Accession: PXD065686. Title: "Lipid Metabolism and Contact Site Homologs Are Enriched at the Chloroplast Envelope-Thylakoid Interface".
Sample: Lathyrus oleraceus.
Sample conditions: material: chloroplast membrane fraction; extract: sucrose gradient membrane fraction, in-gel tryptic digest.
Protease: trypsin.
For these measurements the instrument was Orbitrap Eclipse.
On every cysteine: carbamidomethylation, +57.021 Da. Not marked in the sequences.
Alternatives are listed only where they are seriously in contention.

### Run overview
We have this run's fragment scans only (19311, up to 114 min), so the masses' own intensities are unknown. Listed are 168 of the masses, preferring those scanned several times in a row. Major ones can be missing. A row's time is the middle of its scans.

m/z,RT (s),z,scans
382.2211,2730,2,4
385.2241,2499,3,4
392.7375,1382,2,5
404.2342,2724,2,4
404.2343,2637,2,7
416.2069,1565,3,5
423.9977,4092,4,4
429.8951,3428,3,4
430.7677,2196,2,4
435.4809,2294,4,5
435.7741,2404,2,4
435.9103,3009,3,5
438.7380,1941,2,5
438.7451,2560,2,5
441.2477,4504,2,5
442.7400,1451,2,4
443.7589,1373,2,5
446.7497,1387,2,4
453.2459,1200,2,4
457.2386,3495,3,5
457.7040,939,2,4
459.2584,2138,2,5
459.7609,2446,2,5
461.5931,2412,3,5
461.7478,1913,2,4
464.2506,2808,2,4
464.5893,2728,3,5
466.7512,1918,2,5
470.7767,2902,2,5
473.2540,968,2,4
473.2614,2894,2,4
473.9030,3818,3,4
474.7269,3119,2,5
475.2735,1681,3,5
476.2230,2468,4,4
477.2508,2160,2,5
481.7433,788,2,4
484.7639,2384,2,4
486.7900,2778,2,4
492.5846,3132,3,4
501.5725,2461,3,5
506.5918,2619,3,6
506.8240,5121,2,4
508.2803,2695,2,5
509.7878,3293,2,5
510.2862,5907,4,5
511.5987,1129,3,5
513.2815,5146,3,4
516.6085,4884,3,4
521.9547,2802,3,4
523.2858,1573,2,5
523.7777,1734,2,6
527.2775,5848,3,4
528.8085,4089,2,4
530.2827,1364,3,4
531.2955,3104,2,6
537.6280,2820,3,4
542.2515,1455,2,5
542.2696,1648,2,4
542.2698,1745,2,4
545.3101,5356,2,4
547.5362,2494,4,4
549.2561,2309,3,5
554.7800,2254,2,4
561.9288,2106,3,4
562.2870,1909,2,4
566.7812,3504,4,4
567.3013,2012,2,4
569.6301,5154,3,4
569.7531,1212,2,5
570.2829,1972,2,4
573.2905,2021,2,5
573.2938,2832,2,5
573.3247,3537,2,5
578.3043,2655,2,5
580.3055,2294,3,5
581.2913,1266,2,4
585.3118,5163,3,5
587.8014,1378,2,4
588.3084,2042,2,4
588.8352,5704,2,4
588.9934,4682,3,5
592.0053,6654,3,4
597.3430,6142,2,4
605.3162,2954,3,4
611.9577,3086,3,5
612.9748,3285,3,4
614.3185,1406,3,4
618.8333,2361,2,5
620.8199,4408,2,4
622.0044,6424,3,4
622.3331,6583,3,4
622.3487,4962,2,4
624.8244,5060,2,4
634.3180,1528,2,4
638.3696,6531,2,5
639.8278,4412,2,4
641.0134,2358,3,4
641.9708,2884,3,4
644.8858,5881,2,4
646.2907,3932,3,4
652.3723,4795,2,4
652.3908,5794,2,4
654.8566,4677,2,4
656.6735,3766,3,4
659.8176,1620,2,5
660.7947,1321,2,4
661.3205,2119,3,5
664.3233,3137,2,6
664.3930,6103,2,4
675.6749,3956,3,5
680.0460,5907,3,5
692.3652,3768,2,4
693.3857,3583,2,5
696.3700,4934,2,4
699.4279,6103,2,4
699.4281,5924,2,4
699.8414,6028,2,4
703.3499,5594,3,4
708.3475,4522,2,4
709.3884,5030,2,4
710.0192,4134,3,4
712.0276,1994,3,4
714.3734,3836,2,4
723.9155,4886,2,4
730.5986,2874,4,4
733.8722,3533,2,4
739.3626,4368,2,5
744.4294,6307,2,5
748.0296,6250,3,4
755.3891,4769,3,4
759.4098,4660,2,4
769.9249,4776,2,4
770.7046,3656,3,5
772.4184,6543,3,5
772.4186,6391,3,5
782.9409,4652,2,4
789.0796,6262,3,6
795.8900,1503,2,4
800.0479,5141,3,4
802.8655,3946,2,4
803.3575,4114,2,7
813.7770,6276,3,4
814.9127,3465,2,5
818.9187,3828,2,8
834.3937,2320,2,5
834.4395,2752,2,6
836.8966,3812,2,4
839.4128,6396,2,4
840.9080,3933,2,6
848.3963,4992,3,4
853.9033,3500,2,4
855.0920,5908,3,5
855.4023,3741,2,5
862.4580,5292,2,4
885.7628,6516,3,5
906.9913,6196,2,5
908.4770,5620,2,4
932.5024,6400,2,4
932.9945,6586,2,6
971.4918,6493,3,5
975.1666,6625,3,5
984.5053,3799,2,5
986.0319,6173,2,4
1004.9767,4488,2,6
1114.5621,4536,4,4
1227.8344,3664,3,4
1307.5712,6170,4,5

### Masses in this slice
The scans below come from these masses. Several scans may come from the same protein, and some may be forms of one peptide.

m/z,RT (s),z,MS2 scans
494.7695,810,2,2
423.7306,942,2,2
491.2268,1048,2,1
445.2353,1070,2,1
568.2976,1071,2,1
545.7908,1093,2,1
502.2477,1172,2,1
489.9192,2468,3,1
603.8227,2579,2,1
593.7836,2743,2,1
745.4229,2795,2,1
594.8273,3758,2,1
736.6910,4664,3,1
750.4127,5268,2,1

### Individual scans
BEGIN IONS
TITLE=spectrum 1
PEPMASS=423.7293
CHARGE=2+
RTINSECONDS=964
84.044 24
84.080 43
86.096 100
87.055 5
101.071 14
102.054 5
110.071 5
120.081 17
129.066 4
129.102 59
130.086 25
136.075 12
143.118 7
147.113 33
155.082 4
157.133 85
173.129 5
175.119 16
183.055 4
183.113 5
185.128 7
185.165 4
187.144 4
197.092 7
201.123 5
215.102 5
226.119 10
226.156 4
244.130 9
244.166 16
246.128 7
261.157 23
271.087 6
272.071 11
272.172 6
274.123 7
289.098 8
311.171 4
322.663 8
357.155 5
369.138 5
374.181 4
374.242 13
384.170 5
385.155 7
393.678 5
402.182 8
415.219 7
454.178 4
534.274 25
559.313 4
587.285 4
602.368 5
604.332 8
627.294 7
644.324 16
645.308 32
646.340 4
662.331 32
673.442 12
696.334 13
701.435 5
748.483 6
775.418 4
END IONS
Peptide: ALQCLNK
Estimated confidence: high
Peaks accounted for: 86.096 (immonium L/I), 157.133 (a2), 129.102 (y1-H2O), 84.080 (immonium K-NH3), 147.113 (y1), 645.308 (y5-NH3), 662.331 (y5), 534.274 (y4), 130.086 (y1-NH3), 84.044 (immonium Q-NH3), 261.157 (y2), 101.071 (immonium Q), 374.242 (y3), 244.130 (y2-NH3), 289.098 (int(QC)), 402.182 (int(LQC)), 185.128 (b2), 246.128 (int(CL-CO)), 415.219 (p-NH3++), 274.123 (int(CL)), 87.055 (immonium N), 775.418 (y6)

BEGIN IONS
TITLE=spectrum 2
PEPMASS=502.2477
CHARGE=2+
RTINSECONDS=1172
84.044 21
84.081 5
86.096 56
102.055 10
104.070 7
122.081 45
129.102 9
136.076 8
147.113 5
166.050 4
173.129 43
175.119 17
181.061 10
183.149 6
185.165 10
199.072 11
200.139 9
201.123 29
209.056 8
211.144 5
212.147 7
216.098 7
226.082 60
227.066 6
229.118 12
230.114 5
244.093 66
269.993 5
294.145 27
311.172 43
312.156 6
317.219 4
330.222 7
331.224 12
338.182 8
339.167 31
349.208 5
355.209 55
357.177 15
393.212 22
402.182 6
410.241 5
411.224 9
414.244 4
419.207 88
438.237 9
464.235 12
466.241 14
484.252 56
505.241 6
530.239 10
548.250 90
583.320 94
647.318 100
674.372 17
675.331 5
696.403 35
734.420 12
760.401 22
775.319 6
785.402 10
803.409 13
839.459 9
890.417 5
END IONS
Peptide: ENIVEPM[Oxidation]R
Estimated confidence: high
Peaks accounted for: 647.318 (y5), 583.320 (y5-CH4SO), 548.250 (y4), 419.207 (y3), 244.093 (b2), 226.082 (b2-H2O), 484.252 (y4-CH4SO), 86.096 (immonium L/I), 355.209 (y3-CH4SO), 696.403 (y6-CH4SO), 339.167 (b3-H2O), 201.123 (int(VE-CO)), 760.401 (y6), 84.044 (immonium E-H2O), 175.119 (y1), 357.177 (b3), 229.118 (int(VE)), 530.239 (y4-H2O), 102.055 (a1), 438.237 (b4-H2O), 216.098 (a2), 227.066 (b2-NH3), 402.182 (y3-NH3)

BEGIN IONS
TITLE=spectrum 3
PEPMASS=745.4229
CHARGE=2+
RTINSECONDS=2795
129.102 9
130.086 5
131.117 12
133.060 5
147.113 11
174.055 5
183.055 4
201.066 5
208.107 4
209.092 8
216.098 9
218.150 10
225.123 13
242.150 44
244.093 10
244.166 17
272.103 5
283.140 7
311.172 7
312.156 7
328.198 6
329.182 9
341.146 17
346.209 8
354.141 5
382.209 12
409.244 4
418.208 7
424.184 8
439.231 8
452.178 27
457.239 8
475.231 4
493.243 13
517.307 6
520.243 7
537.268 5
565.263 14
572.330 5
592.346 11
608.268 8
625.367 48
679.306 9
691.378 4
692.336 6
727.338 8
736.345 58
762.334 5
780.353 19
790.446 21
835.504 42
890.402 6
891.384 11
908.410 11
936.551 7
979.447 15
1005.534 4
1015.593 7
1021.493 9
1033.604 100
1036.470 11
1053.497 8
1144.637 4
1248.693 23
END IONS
Peptide: LQSQPTPLPGQVPK
Estimated confidence: high
Peaks accounted for: 1033.604 (y10), 625.367 (y6), 242.150 (b2), 835.504 (y8), 1248.693 (y12), 244.166 (y2), 225.123 (b2-NH3), 382.209 (int(PGQV)), 592.346 (int(PLPGQV)), 147.113 (y1), 329.182 (b3), 216.098 (int(QS)), 129.102 (y1-H2O), 439.231 (b4-H2O), 457.239 (b4), 283.140 (int(PGQ)), 311.172 (b3-H2O), 1015.593 (y10-H2O), 936.551 (y9), 312.156 (b3-NH3), 517.307 (y10++), 572.330 (y11-H2O++), 537.268 (b5-NH3), 130.086 (y1-NH3), 1144.637 (y11-NH3), 409.244 (int(PTPL))

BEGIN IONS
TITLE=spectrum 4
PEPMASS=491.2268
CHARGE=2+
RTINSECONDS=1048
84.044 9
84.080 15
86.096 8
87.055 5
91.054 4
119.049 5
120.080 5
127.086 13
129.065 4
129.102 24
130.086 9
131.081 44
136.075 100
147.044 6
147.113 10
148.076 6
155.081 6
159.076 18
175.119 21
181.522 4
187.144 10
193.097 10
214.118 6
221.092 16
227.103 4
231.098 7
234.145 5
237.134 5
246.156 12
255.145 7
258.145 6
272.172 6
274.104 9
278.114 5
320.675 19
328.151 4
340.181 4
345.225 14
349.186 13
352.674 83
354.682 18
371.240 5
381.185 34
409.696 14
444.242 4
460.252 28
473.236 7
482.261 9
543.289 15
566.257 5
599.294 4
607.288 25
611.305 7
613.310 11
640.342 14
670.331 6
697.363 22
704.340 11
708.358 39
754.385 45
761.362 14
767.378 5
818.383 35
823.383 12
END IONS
Peptide: YGGPM[Oxidation]DVAR
Estimated confidence: high
Peaks accounted for: 136.075 (immonium Y), 352.674 (y6++), 754.385 (y8-CH4SO), 818.383 (y8), 381.185 (y7++), 460.252 (y4), 607.288 (y5), 697.363 (y7-CH4SO), 175.119 (y1), 320.675 (y6-CH4SO++), 221.092 (b2), 543.289 (y5-CH4SO), 345.225 (y3), 640.342 (y6-CH4SO), 409.696 (y8++), 761.362 (y7), 349.186 (y7-CH4SO++), 127.086 (int(GP-CO)), 246.156 (y2), 704.340 (y6), 193.097 (a2), 155.081 (int(GP)), 278.114 (b3)

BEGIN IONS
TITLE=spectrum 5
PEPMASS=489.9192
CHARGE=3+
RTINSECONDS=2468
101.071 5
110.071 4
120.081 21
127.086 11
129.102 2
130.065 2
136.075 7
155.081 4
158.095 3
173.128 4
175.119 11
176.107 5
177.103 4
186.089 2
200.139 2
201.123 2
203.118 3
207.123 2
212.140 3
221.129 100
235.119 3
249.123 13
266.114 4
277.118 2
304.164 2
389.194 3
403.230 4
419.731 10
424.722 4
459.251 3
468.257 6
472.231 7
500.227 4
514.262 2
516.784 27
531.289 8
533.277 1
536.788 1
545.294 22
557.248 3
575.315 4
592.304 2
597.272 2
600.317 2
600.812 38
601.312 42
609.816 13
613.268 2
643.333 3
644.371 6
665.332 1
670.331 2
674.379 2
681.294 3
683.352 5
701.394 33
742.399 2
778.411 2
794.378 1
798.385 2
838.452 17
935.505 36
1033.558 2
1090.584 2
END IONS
Peptide: TFEGEMVWRRR with an M+1 precursor
Estimated confidence: fairly high
Peaks accounted for: 221.129 (a2), 601.312 (y9-H2O++ isotope), 600.812 (y9-H2O++), 516.784 (y7++), 545.294 (y8++), 120.081 (immonium F), 249.123 (b2), 609.816 (y9++), 175.119 (y1), 683.352 (y10++), 158.095 (y1-NH3), 277.118 (int(FE))

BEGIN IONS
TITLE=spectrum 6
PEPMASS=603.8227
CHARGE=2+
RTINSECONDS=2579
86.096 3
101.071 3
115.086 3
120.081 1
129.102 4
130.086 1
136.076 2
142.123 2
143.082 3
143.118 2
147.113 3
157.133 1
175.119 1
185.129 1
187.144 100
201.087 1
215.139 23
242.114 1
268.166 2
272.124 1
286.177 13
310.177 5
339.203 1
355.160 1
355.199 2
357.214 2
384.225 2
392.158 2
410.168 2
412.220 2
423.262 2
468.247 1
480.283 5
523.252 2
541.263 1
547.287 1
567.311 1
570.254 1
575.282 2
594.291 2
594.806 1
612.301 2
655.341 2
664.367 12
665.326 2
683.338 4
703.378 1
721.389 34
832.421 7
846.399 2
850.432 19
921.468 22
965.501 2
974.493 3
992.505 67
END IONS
Peptide: TIAAEGPSGLYK
Estimated confidence: high
Peaks accounted for: 187.144 (a2), 992.505 (y10), 721.389 (y7), 215.139 (b2), 921.468 (y9), 850.432 (y8), 286.177 (b3), 664.367 (y6), 832.421 (y8-H2O), 310.177 (y2), 480.283 (y4), 129.102 (y1-H2O), 143.082 (int(AA)), 115.086 (int(AA-CO)), 147.113 (y1), 86.096 (immonium L/I), 974.493 (y10-H2O), 136.076 (immonium Y), 357.214 (b4), 355.199 (int(PSGL)), 268.166 (b3-H2O), 423.262 (y3), 272.124 (int(AAE)), 130.086 (y1-NH3), 703.378 (y7-H2O), 157.133 (int(IA-CO)), 468.247 (b5-H2O), 242.114 (int(GPS)), 201.087 (int(AE)), 185.129 (int(IA)), 567.311 (y5), 339.203 (b4-H2O), 355.160 (int(AEGP))

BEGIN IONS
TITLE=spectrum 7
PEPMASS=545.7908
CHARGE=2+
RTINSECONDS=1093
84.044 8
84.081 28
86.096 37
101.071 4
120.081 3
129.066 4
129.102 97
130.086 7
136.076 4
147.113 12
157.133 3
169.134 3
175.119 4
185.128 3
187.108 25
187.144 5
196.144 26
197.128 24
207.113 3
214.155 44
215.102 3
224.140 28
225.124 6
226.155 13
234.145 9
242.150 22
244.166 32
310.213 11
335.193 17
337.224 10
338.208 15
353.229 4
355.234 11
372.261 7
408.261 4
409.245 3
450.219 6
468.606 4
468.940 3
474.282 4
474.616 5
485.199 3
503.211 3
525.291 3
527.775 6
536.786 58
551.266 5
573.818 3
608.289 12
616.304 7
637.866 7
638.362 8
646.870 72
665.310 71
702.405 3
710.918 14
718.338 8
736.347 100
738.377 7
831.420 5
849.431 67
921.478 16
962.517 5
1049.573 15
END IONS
Peptide: QLIAGGTDTSK
Estimated confidence: high
Peaks accounted for: 736.347 (y8), 129.102 (y1-H2O), 665.310 (y7), 849.431 (y9), 536.786 (p-H2O++), 214.155 (a2), 86.096 (immonium L/I), 224.140 (b2-H2O), 84.081 (immonium K-NH3), 242.150 (b2), 335.193 (y3), 338.208 (b3-NH3), 147.113 (y1), 608.289 (y6), 355.234 (b3), 337.224 (b3-H2O), 234.145 (y2), 84.044 (immonium Q-NH3), 718.338 (y8-H2O), 738.377 (b8-H2O), 130.086 (y1-NH3), 450.219 (y4), 225.124 (b2-NH3), 551.266 (y5), 831.420 (y9-H2O), 962.517 (y10), 101.071 (a1), 129.066 (int(AG)), 408.261 (b4-H2O), 157.133 (int(IA-CO)), 185.128 (int(IA)), 409.245 (b4-NH3)

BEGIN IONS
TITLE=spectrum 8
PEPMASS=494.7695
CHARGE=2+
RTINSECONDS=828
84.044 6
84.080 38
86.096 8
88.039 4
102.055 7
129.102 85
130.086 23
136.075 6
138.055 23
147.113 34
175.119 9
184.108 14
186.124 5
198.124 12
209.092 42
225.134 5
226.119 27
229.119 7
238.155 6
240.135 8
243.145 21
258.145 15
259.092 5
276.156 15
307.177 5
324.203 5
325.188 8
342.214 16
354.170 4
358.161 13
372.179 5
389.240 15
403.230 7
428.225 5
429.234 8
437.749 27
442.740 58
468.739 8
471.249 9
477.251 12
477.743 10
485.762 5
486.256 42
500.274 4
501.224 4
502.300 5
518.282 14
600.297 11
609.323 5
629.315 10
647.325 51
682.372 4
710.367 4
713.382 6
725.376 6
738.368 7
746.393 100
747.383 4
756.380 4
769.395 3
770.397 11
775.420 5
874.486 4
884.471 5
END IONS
Peptide: NKVEELEK
Estimated confidence: high
Peaks accounted for: 746.393 (y6), 129.102 (y1-H2O), 647.325 (y5), 486.256 (p-NH3++), 84.080 (immonium K-NH3), 147.113 (y1), 226.119 (b2-NH3), 437.749 (y7++), 130.086 (y1-NH3), 243.145 (b2), 342.214 (b3), 258.145 (y2-H2O), 276.156 (y2), 389.240 (y3), 518.282 (y4), 358.161 (int(VEE)), 600.297 (b5), 629.315 (y5-H2O), 471.249 (int(VEEL)), 429.234 (y7-NH3++), 86.096 (immonium L/I), 325.188 (b3-NH3), 229.119 (int(VE)), 102.055 (immonium E), 713.382 (b6), 84.044 (immonium E-H2O), 485.762 (p-H2O++), 225.134 (b2-H2O), 324.203 (b3-H2O), 372.179 (int(EEL)), 259.092 (int(EE)), 874.486 (y7), 500.274 (y4-H2O)

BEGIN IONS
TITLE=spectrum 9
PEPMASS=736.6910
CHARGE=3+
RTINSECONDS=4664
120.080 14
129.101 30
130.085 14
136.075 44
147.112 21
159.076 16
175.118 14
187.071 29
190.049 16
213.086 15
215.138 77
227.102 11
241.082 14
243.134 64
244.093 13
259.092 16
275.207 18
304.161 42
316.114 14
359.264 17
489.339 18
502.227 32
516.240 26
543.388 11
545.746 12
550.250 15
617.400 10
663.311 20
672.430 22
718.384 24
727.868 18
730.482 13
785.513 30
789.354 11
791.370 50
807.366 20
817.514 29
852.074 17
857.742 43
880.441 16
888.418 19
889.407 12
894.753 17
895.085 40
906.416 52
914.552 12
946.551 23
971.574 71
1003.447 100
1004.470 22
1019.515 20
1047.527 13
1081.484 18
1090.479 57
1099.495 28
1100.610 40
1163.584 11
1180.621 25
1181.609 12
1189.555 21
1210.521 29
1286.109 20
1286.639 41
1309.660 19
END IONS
Peptide: AAGQSYTGAVLVSPDGAFPDER
Estimated confidence: fairly high
Peaks accounted for: 1003.447 (y9), 1090.479 (y10), 791.370 (y7), 136.075 (immonium Y), 304.161 (y2), 502.227 (y9++), 516.240 (y4), 1189.555 (y11), 807.366 (b9), 663.311 (y5), 1019.515 (b11), 888.418 (b10-H2O), 727.868 (y14-H2O++), 120.080 (immonium F), 175.118 (y1), 244.093 (int(DGA)), 545.746 (y10++), 889.407 (b10-NH3), 789.354 (b9-H2O)

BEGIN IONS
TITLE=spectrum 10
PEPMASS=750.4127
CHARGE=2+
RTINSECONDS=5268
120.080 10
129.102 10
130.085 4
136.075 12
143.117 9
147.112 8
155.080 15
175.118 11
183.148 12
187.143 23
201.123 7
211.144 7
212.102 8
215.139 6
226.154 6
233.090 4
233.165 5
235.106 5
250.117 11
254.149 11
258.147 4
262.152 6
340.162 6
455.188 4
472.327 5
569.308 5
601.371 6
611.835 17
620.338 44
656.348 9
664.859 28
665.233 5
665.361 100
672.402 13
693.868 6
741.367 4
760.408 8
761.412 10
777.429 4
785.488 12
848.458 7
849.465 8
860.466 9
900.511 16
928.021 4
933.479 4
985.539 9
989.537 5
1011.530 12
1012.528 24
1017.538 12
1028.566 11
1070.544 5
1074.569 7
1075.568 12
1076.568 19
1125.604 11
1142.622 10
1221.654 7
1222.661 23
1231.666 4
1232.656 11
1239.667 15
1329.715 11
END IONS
Peptide: LFPNQDLAELAIR
Estimated confidence: high
Peaks accounted for: 620.338 (y11++), 1222.661 (y11-NH3), 611.835 (y11-NH3++), 900.511 (y8), 1239.667 (y11), 672.402 (y6), 1011.530 (y9-NH3), 785.488 (y7), 1125.604 (y10-NH3), 1028.566 (y9), 175.118 (y1), 1142.622 (y10), 120.080 (immonium F), 1221.654 (y11-H2O), 340.162 (int(PNQ)), 693.868 (y12++), 601.371 (y5), 472.327 (y4), 233.165 (a2), 455.188 (int(PNQD))

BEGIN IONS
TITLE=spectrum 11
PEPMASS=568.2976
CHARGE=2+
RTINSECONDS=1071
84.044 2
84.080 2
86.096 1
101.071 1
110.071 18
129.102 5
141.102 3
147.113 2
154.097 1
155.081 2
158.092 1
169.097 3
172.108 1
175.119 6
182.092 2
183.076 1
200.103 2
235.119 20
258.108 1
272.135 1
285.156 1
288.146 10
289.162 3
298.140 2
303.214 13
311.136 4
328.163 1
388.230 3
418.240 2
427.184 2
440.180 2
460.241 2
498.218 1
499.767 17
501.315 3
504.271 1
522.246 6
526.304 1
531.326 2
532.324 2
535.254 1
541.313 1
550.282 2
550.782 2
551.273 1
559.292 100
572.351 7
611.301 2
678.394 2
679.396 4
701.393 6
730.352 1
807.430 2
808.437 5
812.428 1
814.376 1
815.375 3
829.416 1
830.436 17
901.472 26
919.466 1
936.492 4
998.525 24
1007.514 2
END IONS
Peptide: HPAEEALVGGR
Estimated confidence: high
Peaks accounted for: 559.292 (p-H2O++), 901.472 (y9), 998.525 (y10), 235.119 (b2), 110.071 (immonium H), 830.436 (y8), 499.767 (y10++), 288.146 (b3-H2O), 572.351 (y6), 701.393 (y7), 175.119 (y1), 501.315 (y5), 169.097 (int(PA)), 141.102 (int(PA-CO)), 388.230 (y4), 289.162 (y3), 298.140 (int(PAE)), 611.301 (int(PAEEAL)), 84.044 (immonium E-H2O), 427.184 (int(PAEE)), 498.218 (int(PAEEA)), 730.352 (b7-H2O), 272.135 (y3-NH3), 829.416 (b8-H2O), 158.092 (y1-NH3), 86.096 (immonium L/I), 812.428 (y8-H2O)

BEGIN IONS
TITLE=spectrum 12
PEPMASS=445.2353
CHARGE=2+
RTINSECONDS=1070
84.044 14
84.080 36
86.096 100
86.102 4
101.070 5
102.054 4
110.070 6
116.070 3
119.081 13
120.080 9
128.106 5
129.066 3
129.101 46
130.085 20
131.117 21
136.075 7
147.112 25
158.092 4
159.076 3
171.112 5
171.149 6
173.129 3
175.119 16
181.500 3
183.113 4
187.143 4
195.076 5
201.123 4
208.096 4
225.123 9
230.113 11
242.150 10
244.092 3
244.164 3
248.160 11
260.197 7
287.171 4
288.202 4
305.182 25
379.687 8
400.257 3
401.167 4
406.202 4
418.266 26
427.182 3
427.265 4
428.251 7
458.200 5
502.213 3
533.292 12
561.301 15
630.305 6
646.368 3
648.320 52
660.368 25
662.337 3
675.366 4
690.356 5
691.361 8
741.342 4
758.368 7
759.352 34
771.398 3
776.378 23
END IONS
Peptide: LQDDLGTK
Estimated confidence: high
Peaks accounted for: 86.096 (immonium L/I), 648.320 (y6), 129.101 (y1-H2O), 84.080 (immonium K-NH3), 759.352 (y7-NH3), 418.266 (y4), 147.112 (y1), 305.182 (y3), 776.378 (y7), 130.085 (y1-NH3), 84.044 (immonium Q-NH3), 533.292 (y5), 248.160 (y2), 242.150 (b2), 225.123 (b2-NH3), 379.687 (y7-H2O++), 758.368 (y7-H2O), 630.305 (y6-H2O), 101.070 (immonium Q), 171.112 (int(LG)), 201.123 (y4-NH3++), 401.167 (int(DDLG)), 287.171 (y3-H2O), 244.092 (int(QD)), 159.076 (int(GT)), 400.257 (y4-H2O)

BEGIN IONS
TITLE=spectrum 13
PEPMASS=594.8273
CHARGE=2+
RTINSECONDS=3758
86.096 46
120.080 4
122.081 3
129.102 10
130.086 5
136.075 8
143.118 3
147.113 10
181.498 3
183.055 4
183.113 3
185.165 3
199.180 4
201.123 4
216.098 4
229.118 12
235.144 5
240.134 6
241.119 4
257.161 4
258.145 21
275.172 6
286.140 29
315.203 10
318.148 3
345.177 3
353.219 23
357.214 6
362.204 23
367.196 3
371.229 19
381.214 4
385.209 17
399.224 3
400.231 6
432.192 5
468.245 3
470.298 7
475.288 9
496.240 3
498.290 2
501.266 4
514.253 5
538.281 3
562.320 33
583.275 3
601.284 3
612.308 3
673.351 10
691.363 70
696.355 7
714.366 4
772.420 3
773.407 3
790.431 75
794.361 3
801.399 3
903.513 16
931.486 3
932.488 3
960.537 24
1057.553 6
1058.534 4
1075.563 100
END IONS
Peptide: no reliable match

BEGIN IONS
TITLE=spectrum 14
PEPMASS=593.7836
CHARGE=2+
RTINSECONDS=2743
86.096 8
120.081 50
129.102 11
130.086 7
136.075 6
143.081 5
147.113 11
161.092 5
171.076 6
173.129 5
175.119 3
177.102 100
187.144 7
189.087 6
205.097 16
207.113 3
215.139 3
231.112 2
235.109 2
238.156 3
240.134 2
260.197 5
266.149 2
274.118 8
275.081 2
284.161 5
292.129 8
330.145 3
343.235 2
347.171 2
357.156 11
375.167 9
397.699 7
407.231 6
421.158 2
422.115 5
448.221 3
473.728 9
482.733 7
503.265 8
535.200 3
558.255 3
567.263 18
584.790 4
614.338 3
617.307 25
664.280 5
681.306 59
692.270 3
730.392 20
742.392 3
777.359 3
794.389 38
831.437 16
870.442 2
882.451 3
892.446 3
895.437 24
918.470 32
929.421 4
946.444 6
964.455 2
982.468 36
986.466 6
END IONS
Peptide: GFSTLNCM[Oxidation]LK
Estimated confidence: high
Peaks accounted for: 177.102 (a2), 681.306 (y5), 120.081 (immonium F), 794.389 (y6), 982.468 (y8), 918.470 (y8-CH4SO), 617.307 (y5-CH4SO), 895.437 (y7), 730.392 (y6-CH4SO), 567.263 (y4), 831.437 (y7-CH4SO), 205.097 (b2), 147.113 (y1), 129.102 (y1-H2O), 375.167 (b4-H2O), 292.129 (b3), 274.118 (b3-H2O), 503.265 (y4-CH4SO), 86.096 (immonium L/I), 187.144 (int(TL-CO)), 482.733 (y8-H2O++), 130.086 (y1-NH3), 397.699 (y6++), 407.231 (y3), 171.076 (int(ST-H2O)), 189.087 (int(ST)), 260.197 (y2), 664.280 (y5-NH3), 422.115 (int(NCM[Oxidation])), 161.092 (int(ST-CO)), 207.113 (int(FS-CO)), 448.221 (y7++), 215.139 (int(TL)), 535.200 (int(LNCM[Oxidation])), 777.359 (y6-NH3), 275.081 (int(NC)), 421.158 (int(CM[Oxidation]L)), 235.109 (int(FS)), 964.455 (y8-H2O), 343.235 (y3-CH4SO)

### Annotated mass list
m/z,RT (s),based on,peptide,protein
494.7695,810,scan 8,NKVEELEK,Peroxisomal and mitochondrial division factor 2-like (A0A9D5B7B8)
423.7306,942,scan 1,ALQCLNK,VDE lipocalin domain-containing protein (A0A9D4VIM2)
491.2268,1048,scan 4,YGGPM[Oxidation]DVAR,Mitochondrial carnitine/acylcarnitine carrier-like protein (A0A9D5B751)
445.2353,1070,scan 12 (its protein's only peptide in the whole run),LQDDLGTK,ATP synthase protein MI25 (A0A9D4WV95) (rests on one peptide)
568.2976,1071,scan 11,HPAEEALVGGR,Uncharacterized protein (A0A9D4Y346)
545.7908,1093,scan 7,QLIAGGTDTSK,Mitochondrial carnitine/acylcarnitine carrier-like protein (A0A9D5B751)
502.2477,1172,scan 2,ENIVEPM[Oxidation]R,signal-recognition-particle GTPase (A0A9D4XQV9)
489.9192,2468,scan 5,TFEGEMVWRRR with an M+1 precursor,VDE lipocalin domain-containing protein (A0A9D4VIM2)
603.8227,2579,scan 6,TIAAEGPSGLYK,Mitochondrial carnitine/acylcarnitine carrier-like protein (A0A9D5B751)
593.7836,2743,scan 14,GFSTLNCM[Oxidation]LK,VDE lipocalin domain-containing protein (A0A9D4VIM2)
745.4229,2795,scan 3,LQSQPTPLPGQVPK,Mitochondrial carnitine/acylcarnitine carrier-like protein (A0A9D5B751)
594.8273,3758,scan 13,no label,-
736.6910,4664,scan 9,AAGQSYTGAVLVSPDGAFPDER,VDE lipocalin domain-containing protein (A0A9D4VIM2)
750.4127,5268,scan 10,LFPNQDLAELAIR,Serine aminopeptidase S33 domain-containing protein (A0A9D4YAK5)

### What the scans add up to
- Scans 1, 5, 9 and 14: 4 peptides of VDE lipocalin domain-containing protein (KIW84_071368, A0A9D4VIM2). These scans cover residues 258-267, 285-291, 408-418 and 468-489 of its 543 residues.
- Scans 3, 4, 6 and 7: 4 peptides of Mitochondrial carnitine/acylcarnitine carrier-like protein (KIW84_023946, A0A9D5B751). These scans cover residues 32-45, 56-67, 150-158 and 197-207 of its 297 residues.